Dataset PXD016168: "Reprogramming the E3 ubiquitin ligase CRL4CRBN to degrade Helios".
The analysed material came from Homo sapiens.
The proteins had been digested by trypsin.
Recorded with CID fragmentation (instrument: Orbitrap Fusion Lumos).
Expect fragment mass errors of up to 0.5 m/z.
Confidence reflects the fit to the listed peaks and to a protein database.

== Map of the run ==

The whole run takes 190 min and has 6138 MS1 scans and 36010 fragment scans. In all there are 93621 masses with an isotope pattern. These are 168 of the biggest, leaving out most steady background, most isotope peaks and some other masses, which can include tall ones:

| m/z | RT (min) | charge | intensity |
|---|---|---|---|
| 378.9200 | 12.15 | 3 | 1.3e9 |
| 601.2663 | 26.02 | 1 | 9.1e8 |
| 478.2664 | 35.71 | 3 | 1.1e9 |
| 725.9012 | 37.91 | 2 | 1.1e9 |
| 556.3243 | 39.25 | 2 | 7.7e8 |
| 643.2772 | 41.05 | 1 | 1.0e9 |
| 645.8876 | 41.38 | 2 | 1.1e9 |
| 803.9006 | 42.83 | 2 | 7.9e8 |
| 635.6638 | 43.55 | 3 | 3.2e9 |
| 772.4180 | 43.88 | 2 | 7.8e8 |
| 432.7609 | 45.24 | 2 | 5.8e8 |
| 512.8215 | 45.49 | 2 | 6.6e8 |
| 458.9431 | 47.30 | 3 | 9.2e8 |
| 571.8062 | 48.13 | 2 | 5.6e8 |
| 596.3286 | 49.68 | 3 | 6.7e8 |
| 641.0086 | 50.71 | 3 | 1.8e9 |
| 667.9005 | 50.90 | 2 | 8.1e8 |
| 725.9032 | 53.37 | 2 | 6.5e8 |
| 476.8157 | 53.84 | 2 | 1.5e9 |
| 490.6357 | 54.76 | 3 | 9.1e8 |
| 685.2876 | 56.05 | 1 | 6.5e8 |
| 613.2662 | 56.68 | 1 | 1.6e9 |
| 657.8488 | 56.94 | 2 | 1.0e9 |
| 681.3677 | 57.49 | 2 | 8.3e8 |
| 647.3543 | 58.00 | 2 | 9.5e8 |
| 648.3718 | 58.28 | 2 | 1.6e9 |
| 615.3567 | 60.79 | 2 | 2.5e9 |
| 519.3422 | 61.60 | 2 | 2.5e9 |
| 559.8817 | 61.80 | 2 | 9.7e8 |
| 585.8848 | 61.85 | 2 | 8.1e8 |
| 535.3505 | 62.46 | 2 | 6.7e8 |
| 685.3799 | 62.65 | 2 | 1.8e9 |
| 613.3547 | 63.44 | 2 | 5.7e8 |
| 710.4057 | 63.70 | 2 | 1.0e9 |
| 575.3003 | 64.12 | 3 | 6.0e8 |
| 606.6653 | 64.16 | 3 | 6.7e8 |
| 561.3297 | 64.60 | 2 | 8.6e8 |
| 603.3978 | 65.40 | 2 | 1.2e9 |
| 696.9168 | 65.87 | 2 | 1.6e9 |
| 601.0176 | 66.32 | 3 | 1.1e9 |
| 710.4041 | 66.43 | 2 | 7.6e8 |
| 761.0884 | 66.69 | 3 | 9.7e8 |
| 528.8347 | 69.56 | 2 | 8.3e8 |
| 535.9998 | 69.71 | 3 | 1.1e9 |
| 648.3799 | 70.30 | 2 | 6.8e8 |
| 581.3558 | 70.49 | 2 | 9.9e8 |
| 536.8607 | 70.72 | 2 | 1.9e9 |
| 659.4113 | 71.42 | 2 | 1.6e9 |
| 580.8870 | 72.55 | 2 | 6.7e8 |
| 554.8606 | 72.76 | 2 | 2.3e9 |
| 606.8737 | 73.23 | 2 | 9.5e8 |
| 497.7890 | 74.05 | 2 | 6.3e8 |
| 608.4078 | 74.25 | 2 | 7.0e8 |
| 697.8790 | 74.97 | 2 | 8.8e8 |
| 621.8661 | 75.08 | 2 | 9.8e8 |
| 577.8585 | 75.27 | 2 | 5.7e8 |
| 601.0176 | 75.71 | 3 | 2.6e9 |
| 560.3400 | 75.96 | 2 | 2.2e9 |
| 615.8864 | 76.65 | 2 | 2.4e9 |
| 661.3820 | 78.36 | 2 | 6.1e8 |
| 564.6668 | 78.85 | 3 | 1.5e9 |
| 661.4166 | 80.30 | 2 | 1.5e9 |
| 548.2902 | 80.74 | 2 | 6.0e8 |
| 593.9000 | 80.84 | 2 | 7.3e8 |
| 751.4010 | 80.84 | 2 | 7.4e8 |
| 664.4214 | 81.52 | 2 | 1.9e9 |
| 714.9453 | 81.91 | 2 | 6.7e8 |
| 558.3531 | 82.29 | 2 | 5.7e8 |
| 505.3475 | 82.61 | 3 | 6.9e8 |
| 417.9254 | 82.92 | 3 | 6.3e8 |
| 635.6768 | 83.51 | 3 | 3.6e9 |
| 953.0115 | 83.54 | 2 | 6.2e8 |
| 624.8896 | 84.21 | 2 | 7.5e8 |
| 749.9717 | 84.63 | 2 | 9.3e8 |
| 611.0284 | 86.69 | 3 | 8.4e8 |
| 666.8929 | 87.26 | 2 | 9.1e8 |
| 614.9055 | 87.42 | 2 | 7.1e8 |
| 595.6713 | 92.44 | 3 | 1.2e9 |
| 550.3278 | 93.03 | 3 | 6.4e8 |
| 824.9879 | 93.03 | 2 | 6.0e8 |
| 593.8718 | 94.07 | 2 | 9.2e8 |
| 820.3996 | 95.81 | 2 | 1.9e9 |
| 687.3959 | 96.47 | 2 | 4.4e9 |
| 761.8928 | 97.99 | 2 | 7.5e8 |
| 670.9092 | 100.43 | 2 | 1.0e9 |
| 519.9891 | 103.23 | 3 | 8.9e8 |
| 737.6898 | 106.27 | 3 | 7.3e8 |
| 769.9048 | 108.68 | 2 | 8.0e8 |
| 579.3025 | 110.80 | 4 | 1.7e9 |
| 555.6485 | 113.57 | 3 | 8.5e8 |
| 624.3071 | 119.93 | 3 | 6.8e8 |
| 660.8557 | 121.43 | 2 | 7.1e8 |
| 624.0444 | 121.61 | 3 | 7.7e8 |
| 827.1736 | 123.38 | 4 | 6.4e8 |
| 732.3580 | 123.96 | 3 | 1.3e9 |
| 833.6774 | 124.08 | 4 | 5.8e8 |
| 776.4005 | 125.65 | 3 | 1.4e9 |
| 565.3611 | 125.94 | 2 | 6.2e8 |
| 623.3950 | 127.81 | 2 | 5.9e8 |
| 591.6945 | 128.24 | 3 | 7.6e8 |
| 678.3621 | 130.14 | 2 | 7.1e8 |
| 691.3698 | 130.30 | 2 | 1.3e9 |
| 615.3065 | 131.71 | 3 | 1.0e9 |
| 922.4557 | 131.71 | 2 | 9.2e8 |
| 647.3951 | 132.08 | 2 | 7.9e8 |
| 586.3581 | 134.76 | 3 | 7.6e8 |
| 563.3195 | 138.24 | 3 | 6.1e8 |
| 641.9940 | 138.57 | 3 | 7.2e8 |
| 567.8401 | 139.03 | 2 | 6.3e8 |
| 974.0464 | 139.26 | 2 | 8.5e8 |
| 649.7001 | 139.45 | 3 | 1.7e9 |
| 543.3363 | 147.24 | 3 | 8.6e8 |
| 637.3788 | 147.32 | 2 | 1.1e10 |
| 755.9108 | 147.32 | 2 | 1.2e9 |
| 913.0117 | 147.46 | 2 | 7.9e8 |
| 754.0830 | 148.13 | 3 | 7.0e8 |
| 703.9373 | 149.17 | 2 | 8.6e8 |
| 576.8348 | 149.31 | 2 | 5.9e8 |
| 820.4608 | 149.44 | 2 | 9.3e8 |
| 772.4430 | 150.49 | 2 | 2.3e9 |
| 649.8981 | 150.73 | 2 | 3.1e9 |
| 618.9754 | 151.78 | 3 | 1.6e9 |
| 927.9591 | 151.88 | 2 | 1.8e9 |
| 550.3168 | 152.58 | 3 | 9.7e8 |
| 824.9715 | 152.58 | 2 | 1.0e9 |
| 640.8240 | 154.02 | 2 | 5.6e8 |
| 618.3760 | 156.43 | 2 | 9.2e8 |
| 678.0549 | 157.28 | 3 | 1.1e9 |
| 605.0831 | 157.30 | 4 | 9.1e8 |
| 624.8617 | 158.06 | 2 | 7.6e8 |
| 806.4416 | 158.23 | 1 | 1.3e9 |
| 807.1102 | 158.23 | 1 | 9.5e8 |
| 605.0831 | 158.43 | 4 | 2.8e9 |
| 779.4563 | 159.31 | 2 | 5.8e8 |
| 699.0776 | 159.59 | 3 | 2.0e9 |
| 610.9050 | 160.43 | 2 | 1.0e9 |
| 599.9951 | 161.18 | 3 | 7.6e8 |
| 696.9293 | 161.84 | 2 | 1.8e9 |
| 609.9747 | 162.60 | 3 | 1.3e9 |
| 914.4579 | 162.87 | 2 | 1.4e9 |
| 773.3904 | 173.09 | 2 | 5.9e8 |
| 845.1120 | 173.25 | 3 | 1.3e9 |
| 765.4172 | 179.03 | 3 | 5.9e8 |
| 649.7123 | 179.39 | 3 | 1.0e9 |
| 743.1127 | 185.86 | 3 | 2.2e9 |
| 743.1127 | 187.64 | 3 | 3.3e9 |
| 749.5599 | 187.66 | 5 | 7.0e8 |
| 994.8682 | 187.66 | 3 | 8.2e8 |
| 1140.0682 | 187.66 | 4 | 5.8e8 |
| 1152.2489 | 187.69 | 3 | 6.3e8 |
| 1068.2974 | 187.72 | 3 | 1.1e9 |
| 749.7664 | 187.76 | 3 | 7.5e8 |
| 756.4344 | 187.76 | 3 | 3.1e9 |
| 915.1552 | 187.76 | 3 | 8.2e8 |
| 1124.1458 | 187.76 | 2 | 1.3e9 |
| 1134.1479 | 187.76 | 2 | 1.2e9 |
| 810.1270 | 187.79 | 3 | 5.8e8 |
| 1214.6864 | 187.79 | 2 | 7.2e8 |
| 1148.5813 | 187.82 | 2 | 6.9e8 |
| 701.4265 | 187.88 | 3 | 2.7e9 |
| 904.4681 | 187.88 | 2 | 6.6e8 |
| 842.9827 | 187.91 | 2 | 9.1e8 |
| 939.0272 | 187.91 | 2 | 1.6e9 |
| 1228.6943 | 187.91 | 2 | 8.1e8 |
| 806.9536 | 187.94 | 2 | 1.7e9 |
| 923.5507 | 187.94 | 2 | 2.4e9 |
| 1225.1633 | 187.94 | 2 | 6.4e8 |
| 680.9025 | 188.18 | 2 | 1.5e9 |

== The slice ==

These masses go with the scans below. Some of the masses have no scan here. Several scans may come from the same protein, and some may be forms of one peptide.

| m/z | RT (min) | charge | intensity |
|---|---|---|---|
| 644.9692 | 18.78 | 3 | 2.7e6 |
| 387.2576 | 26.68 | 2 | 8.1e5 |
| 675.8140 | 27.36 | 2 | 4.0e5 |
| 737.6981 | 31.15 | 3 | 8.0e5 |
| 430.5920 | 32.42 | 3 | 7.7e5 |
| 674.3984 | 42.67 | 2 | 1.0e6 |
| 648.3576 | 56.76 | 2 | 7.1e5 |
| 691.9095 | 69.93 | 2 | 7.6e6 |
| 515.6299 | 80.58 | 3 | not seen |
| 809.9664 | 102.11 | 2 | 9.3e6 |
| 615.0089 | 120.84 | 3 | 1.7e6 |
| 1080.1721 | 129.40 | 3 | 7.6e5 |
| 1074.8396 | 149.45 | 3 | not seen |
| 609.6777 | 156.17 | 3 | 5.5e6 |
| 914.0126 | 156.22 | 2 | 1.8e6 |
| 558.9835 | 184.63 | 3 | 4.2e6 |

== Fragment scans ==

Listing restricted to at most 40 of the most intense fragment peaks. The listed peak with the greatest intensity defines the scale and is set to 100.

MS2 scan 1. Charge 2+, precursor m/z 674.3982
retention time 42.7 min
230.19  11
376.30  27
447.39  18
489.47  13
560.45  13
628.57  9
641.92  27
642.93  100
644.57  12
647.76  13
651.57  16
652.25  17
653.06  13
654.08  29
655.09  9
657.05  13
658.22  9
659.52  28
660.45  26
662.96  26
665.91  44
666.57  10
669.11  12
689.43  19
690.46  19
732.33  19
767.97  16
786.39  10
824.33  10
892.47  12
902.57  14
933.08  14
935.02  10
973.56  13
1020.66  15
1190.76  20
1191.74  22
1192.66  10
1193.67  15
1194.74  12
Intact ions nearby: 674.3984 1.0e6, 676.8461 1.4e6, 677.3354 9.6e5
Ion assignments:
- y1+ +K[+229.1629], 376.30
- y2+ +A, 447.39
- y4+ +LE, 689.43
- b4+, 659.52
Interpretation: [+229.1629]-VQSDLEAK[+229.1629]
Assignment confidence: high, 90%
Could also be: none found

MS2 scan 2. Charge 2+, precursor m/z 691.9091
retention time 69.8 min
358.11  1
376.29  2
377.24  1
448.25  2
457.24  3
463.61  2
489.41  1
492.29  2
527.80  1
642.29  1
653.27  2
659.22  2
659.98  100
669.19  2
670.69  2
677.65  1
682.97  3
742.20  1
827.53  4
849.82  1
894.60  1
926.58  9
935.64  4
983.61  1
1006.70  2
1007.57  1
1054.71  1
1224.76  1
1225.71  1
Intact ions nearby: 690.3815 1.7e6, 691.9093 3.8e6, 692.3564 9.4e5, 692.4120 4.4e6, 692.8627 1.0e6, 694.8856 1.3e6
Ion assignments:
- y1+ +K[+229.1629], 376.29
- y2+ +L, 489.41
- y6+, 935.64
- y7+ +A, 1006.70
- prec-H2O++, 682.97
Interpretation: [+229.1629]-M[+15.9949]APSYVLK[+229.1629]
Assignment confidence: high, 90%
Could also be: none found

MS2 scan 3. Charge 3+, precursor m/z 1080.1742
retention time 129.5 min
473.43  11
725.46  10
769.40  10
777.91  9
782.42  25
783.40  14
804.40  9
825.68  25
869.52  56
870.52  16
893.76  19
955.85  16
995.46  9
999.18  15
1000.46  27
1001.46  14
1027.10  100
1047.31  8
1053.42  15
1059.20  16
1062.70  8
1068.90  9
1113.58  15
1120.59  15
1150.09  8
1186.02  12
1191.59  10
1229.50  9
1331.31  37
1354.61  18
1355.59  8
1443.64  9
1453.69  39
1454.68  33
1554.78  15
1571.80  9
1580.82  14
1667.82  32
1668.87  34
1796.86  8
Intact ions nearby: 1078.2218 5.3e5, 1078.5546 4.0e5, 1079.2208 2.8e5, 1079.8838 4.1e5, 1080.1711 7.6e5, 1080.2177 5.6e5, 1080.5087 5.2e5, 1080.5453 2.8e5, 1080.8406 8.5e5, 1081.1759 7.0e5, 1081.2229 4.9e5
Ion assignments:
- y4+, 725.46
- y5+ +G, 782.42
- y6+ +S, 869.52
- y7+ +M, 1000.46
- y8+ +L, 1113.58
- y11+ +NSE, 1443.64
- y12+ +Q, 1571.80
- y14++ +TI, 893.76
- b5+, 804.40
- b9+, 1191.59
- b11+ +YV, 1453.69
- b12+ +T, 1554.78
- b13+ +I, 1667.82
- b15++ +QN, 955.85
- b16++ +S, 999.18
- b19++ +ELM, 1186.02
- b20++ +S, 1229.50
- y17-H2O++, 1059.20
- b13-H2O++, 825.68
- b10+ or y22++, 1354.61
- y5+ iso1, 783.40
- y6+ iso1, 870.52
- y7+ iso1, 1001.46
- b11+ iso1, 1454.68
- b13+ iso1, 1668.87
Interpretation: [+229.1629]-GEDLC[+57.0215]ANDSYVTIQNSELMSGSM[+15.9949]DK[+229.1629]
Assignment confidence: very high, 99%
Could also be: none found

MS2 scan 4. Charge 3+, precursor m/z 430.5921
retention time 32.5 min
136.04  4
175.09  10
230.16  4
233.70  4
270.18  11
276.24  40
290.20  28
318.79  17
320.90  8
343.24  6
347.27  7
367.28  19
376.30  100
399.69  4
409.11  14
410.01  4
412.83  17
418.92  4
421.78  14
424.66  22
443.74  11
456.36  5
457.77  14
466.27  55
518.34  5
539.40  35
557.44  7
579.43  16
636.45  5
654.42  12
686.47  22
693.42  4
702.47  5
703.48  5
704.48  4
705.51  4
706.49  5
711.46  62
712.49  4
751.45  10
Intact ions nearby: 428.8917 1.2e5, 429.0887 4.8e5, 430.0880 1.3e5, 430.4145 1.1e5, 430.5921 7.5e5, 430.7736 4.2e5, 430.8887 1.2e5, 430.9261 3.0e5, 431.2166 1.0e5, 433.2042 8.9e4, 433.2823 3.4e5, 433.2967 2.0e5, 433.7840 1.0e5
Ion assignments:
- y1+ +K[+229.1629], 376.30
- y2+ +Y, 539.40
- y2++, 270.18
- y3+ +D, 654.42
- y4+ +G, 711.46
- y5++ +I, 412.83
- b1+ +[+229.1629]-H, 367.28
- b2+ +V, 466.27
- b2++, 233.70
- b3+ +I, 579.43
- b3++, 290.20
- b4+ +G, 636.45
- b4++, 318.79
- b5+ +D, 751.45
- b6++ +Y, 457.77
- y4-H2O+, 693.42
- y4-H2O++, 347.27
- prec-H2O+++, 424.66
- imm Y, 136.04
- y4+ iso1, 712.49
Interpretation: [+229.1629]-HVIGDYK[+229.1629]
Assignment confidence: very high, 99%
Could also be: none found

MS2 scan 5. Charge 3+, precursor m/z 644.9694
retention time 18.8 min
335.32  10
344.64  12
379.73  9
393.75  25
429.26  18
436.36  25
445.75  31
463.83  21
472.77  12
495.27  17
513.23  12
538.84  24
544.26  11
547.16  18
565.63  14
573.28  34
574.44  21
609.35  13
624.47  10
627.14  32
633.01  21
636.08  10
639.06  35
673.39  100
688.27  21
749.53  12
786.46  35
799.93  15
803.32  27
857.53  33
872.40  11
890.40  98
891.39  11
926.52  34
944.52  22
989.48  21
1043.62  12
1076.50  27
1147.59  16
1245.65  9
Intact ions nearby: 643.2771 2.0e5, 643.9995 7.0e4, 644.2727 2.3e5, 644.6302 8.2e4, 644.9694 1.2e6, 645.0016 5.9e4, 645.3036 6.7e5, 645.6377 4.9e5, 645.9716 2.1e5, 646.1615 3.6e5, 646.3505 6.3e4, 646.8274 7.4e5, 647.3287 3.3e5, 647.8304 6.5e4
Ion assignments:
- y2+ +C[+57.0215]R, 335.32
- y3+ +T, 436.36
- y4+ +H, 573.28
- y5+ +D, 688.27
- y5++, 344.64
- y6+ +D, 803.32
- y7+ +S, 890.40
- y7++, 445.75
- y8+ +V, 989.48
- y8++, 495.27
- y9+ +S, 1076.50
- y9++, 538.84
- y10+ +A, 1147.59
- b3+ +[+229.1629]-EGQ, 544.26
- b4+ +E, 673.39
- b5+ +I, 786.46
- b6+ +A, 857.53
- b6++, 429.26
- b7+ +S, 944.52
- b7++, 472.77
- b8+ +V, 1043.62
- b10+ +SD, 1245.65
- b12++ +DH, 749.53
- b13++ +T, 799.93
- y7-H2O+, 872.40
- b7-H2O+, 926.52
- b7-H2O++ or y12+++, 463.83
- prec-H2O+++, 639.06
- y7+ iso1, 891.39
Interpretation: [+229.1629]-EGQEIASVSDDHTC[+57.0215]R
Assignment confidence: very high, 99%
Could also be: none found

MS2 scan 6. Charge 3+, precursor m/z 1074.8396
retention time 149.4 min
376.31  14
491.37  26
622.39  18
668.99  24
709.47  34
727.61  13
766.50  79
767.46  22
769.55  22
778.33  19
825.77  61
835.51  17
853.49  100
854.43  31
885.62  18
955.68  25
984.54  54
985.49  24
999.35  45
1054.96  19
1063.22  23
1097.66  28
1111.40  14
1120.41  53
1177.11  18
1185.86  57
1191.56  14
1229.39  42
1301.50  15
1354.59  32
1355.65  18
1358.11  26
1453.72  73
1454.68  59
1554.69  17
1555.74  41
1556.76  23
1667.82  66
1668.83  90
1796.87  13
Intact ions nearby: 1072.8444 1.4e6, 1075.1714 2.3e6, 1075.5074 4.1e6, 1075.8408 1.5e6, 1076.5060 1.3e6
Against scan 3, this peptide measures about 16.00 Da lighter. Shared peaks include that scan's b9+, b11+, b12+, b13+, b15++, b16++, b19++ and b20++. Moved by the same mass: scan 3's y4+ to 709.47, y5+ to 766.50, y6+ to 853.49, y7+ to 984.54, y8+ to 1097.66.
Ion assignments:
- y1+ +K[+229.1629], 376.31
- y2+ +D, 491.37
- y3+ +M, 622.39
- y4+ +S, 709.47
- y5+ +G, 766.50
- y6+ +S, 853.49
- y7+ +M, 984.54
- y8+ +L, 1097.66
- y12+, 1555.74
- y13+ +I, 1668.83
- y14++ +T, 885.62
- b9+, 1191.56
- b10+ +Y, 1354.59
- b11+ +V, 1453.72
- b11++, 727.61
- b12+ +T, 1554.69
- b13+ +I, 1667.82
- b15++ +QN, 955.68
- b16++ +S, 999.35
- b18++ +EL, 1120.41
- b19++ +M, 1185.86
- b20++ +S, 1229.39
- b22++ +GS, 1301.50
- y12++ or b12++, 778.33
- y5+ iso1, 767.46
- y6+ iso1, 854.43
- y7+ iso1, 985.49
- b10+ iso1, 1355.65
- b11+ iso1, 1454.68
- y12+ iso1, 1556.76
Interpretation: [+229.1629]-GEDLC[+57.0215]ANDSYVTIQNSELMSGSMDK[+229.1629]
Assignment confidence: very high, 99%
Could also be: none found

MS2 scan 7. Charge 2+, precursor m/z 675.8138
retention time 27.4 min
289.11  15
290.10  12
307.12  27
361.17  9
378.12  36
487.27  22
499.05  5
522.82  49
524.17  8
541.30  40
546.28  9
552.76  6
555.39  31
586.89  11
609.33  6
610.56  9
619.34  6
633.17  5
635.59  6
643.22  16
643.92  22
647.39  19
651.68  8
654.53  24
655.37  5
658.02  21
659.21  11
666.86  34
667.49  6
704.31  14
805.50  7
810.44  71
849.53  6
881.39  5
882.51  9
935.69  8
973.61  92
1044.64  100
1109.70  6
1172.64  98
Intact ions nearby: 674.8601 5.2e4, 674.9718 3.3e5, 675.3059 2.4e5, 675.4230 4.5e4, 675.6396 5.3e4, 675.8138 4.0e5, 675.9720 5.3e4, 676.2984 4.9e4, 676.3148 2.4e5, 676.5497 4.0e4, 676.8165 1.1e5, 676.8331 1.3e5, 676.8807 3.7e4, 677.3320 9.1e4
Ion assignments:
- y2+ +QC[+57.0215], 307.12
- y3+ +A, 378.12
- y4+ +Y, 541.30
- y5+ +Y, 704.31
- y6+ +T, 805.50
- b3+ +[+229.1629]-SQT, 546.28
- b4+ +T, 647.39
- b5+ +Y, 810.44
- b6+ +Y, 973.61
- b7+ +A, 1044.64
- b8+ +Q, 1172.64
- y2-H2O+, 289.11
- y3-NH3+, 361.17
- y4-NH3+, 524.17
- a4+, 619.34
- prec-H2O++, 666.86
Interpretation: [+229.1629]-SQTTYYAQC[+57.0215]
Assignment confidence: very high, 99%
Could also be: none found

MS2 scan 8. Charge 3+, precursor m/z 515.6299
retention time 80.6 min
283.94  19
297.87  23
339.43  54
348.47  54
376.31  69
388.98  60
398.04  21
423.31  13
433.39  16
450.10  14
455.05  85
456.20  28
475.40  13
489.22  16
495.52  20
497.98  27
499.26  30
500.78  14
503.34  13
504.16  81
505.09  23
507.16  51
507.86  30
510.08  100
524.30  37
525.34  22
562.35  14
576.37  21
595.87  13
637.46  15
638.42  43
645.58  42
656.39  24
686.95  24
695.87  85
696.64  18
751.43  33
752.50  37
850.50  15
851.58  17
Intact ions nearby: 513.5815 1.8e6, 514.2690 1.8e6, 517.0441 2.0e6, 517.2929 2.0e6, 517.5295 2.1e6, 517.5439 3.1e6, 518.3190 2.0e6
Ion assignments:
- y3+ +TFR, 423.31
- y4+ +T, 524.30
- y5+ +L, 637.46
- y6+ +N, 751.43
- y6++, 376.31
- y7+ +V, 850.50
- b3++ +[+229.1629]-HNL, 297.87
- b4++ +T, 348.47
- b5++ +V, 398.04
- b6++ +N, 455.05
- b3-H2O+, 576.37
- b5-H2O++, 388.98
Interpretation: [+229.1629]-HNLTVNLTTFR
Assignment confidence: very high, 98%
Could also be: none found

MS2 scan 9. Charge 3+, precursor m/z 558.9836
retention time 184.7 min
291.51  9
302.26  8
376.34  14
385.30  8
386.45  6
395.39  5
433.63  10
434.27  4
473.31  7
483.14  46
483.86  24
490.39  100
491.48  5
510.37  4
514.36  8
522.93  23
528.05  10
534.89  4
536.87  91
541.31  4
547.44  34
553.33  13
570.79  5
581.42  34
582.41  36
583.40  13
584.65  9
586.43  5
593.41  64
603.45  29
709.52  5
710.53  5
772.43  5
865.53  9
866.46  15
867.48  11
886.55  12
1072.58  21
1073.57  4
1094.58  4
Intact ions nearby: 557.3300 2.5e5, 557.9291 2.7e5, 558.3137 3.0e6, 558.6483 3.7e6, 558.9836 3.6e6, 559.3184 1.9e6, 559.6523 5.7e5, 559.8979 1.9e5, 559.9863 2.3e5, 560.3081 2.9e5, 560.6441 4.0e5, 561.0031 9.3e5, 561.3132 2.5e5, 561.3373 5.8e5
Ion assignments:
- y1+ +K[+229.1629], 376.34
- y2+ +N, 490.39
- y3+ +L, 603.45
- y3++, 302.26
- y4++ +W, 395.39
- b4+, 772.43
- b5+ +N, 886.55
- b6+ +W, 1072.58
- b6++, 536.87
- b7++ +L, 593.41
- y2-NH3+, 473.31
- y3-NH3+, 586.43
- b6-H2O++, 528.05
- b7-H2O++, 584.65
- prec-H2O+++, 553.33
- y2+ iso1, 491.48
- b6+ iso1, 1073.57
Interpretation: [+229.1629]-WQLDNWLNK[+229.1629]
Assignment confidence: very high, 99%
Could also be: none found

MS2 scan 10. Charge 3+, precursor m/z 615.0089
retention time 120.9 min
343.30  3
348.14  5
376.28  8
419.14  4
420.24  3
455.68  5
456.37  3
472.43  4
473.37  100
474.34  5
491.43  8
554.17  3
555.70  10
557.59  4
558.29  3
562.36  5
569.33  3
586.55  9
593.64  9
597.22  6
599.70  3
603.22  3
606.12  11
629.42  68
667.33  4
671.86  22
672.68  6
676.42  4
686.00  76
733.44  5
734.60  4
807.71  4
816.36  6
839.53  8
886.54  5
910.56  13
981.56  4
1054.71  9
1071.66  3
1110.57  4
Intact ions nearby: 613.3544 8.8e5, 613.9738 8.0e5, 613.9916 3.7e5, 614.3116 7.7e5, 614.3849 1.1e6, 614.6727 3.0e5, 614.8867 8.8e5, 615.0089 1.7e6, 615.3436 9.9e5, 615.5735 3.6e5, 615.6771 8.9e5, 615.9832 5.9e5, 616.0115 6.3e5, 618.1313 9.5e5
Ion assignments:
- y1+ +K[+229.1629], 376.28
- y2+ +P, 473.37
- y3+ +I, 586.55
- y4+ +M[+15.9949], 733.44
- b4+, 676.42
- b5+ +Y, 839.53
- b6+ +A, 910.56
- b7+ +A, 981.56
- b7++, 491.43
- b8+ +E, 1110.57
- b8++, 555.70
- b9++ +M[+15.9949], 629.42
- b10++ +I, 686.00
- y2+ iso1, 474.34
Interpretation: [+229.1629]-SVM[+15.9949]LYAAEM[+15.9949]IPK[+229.1629]
Assignment confidence: very high, 99%
Could also be: none found

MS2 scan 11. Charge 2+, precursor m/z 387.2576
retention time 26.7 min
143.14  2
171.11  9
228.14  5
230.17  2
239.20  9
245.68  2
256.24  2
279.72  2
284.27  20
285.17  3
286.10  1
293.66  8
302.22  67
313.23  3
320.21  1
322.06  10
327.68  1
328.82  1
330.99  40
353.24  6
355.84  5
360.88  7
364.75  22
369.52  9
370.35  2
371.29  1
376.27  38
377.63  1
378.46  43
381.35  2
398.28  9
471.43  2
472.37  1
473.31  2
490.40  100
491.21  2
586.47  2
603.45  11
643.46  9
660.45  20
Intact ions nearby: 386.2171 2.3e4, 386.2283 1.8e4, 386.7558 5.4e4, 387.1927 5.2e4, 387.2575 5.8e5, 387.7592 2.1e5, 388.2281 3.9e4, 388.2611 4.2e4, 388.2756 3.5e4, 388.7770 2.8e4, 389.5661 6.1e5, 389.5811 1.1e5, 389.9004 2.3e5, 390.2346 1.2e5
Ion assignments: none
Interpretation: unidentified

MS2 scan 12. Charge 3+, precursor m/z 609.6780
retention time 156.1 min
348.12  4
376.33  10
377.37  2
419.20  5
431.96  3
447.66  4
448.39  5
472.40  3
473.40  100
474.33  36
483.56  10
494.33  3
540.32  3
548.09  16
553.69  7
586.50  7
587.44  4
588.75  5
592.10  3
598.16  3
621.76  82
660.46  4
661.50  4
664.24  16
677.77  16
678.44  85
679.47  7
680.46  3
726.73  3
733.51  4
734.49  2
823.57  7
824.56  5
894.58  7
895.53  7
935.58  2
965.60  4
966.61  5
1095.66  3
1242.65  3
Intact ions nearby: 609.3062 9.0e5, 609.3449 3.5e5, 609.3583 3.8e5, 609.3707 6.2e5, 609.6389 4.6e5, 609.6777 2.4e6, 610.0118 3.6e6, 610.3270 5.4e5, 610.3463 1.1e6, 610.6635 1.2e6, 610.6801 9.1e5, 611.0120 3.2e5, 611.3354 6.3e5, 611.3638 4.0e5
Against scan 10, this peptide measures about 15.99 Da lighter. The peaks in common include scan 10's y1+, y2+, y3+ and y4+. Shifted by that mass, divided by the ion's charge: scan 10's b4+ to 660.46, b5+ to 823.57, b6+ to 894.58, b7+ to 965.60, b7++ to 483.56.
Ion assignments:
- y1+ +K[+229.1629], 376.33
- y2+ +P, 473.40
- y3+ +I, 586.50
- y4+ +M[+15.9949], 733.51
- y5++ +E, 431.96
- b4+, 660.46
- b5+ +Y, 823.57
- b6+ +A, 894.58
- b7+ +A, 965.60
- b7++, 483.56
- b8++ +E, 548.09
- b9++ +M[+15.9949], 621.76
- b10++ +I, 677.77
- y1+ iso1, 377.37
- y2+ iso1, 474.33
- y4+ iso1, 734.49
Interpretation: [+229.1629]-SVMLYAAEM[+15.9949]IPK[+229.1629]
Assignment confidence: very high, 99%
Could also be: none found

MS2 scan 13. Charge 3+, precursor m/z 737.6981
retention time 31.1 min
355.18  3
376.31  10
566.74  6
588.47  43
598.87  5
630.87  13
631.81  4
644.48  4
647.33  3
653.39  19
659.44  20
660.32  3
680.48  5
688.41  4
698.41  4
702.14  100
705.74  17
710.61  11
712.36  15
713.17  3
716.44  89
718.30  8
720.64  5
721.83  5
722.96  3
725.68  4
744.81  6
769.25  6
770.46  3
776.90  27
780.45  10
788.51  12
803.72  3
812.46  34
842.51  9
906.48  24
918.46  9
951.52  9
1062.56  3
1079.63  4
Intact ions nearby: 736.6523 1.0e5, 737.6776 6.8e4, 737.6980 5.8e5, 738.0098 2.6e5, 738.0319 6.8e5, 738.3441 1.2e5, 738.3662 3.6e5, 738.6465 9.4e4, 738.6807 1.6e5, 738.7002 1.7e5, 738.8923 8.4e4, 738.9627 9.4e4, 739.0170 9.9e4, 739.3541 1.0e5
Ion assignments:
- y1+ +K[+229.1629], 376.31
- y3+ +PD, 588.47
- y4+ +A, 659.44
- y5+ +E, 788.51
- y6+ +Y, 951.52
- y7+ +Q, 1079.63
- y9++ +PE, 653.39
- b5+, 906.48
- b7++ +PE, 566.74
- b8++ +Q, 630.87
- b9++ +Y, 712.36
- b11++ +EA, 812.46
- y7-NH3+, 1062.56
- y9-H2O++, 644.48
- b10++ or y11-H2O++, 776.90
- y4+ iso1, 660.32
Interpretation: [+229.1629]-M[+15.9949]YTQHPEQYEAPDK[+229.1629]
Assignment confidence: very high, 99%
Could also be: none found

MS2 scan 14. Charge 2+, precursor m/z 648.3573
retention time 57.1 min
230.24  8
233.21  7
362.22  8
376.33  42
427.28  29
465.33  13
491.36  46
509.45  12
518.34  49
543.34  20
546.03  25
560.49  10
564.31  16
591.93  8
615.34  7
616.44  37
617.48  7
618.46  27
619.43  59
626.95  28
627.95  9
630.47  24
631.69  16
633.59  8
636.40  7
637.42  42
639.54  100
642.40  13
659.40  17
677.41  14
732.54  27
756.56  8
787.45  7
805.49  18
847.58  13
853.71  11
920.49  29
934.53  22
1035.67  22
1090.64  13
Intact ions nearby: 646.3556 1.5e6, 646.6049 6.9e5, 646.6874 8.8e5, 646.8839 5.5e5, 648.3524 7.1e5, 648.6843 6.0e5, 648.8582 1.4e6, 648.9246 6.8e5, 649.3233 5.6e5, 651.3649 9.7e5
Ion assignments:
- y1+ +K[+229.1629], 376.33
- y2+ +D, 491.36
- y3+ +Q, 619.43
- y4+ +L, 732.54
- y5+ +D, 847.58
- y6+ +S, 934.53
- y7+ +T, 1035.67
- y7++, 518.34
- y8++ +F, 591.93
- b3+ +LFT, 362.22
- b5+ +SD, 564.31
- b6+ +L, 677.41
- b7+ +Q, 805.49
- b8+ +D, 920.49
- y7-H2O++, 509.45
- b6-H2O+, 659.40
- b7-H2O+, 787.45
- a2+, 233.21
- prec-H2O++, 639.54
Interpretation: LFTSDLQDK[+229.1629]
Assignment confidence: very high, 99%
Could also be: none found

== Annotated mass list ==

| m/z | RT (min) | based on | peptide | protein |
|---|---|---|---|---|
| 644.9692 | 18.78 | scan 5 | [+229.1629]-EGQEIASVSDDHTC[+57.0215]R | NUP37 |
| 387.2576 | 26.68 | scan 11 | unlabelled | - |
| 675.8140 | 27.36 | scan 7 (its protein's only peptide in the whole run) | [+229.1629]-SQTTYYAQC[+57.0215] | SH3GLB2 (rests on one peptide) |
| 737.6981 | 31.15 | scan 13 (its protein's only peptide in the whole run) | [+229.1629]-M[+15.9949]YTQHPEQYEAPDK[+229.1629] | TNPO2 (rests on one peptide) |
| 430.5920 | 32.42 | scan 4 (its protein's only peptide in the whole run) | [+229.1629]-HVIGDYK[+229.1629] | NSMCE3 (rests on one peptide) |
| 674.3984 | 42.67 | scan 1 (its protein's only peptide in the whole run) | [+229.1629]-VQSDLEAK[+229.1629] | KIAA0586 (rests on one peptide) |
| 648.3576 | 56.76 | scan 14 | LFTSDLQDK[+229.1629] | NUP37 |
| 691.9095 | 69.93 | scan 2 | [+229.1629]-M[+15.9949]APSYVLK[+229.1629] | USP20 |
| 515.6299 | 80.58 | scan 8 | [+229.1629]-HNLTVNLTTFR | USP20 |
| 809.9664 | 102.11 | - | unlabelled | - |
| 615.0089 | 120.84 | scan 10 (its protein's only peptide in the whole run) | [+229.1629]-SVM[+15.9949]LYAAEM[+15.9949]IPK[+229.1629] | SRP19 (rests on one peptide) |
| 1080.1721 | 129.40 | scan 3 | [+229.1629]-GEDLC[+57.0215]ANDSYVTIQNSELMSGSM[+15.9949]DK[+229.1629] | POLR3A |
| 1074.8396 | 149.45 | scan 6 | [+229.1629]-GEDLC[+57.0215]ANDSYVTIQNSELMSGSMDK[+229.1629] | POLR3A |
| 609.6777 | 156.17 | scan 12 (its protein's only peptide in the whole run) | [+229.1629]-SVMLYAAEM[+15.9949]IPK[+229.1629] | SRP19 (rests on one peptide) |
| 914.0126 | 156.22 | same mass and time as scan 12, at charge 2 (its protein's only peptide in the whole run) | [+229.1629]-SVMLYAAEM[+15.9949]IPK[+229.1629] | SRP19 (rests on one peptide) |
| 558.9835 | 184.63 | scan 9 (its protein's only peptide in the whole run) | [+229.1629]-WQLDNWLNK[+229.1629] | AFF4 (rests on one peptide) |

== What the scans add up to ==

- Scans 2 and 8: 2 peptides of Ubiquitin carboxyl-terminal hydrolase 20 (USP20, Q9Y2K6). These scans cover residues 70-80 and 417-424 of its 914 residues.
- Scans 5 and 14: 2 peptides of Nucleoporin Nup37 (NUP37, Q8NFH4). These scans cover residues 106-114 and 136-150 of its 326 residues.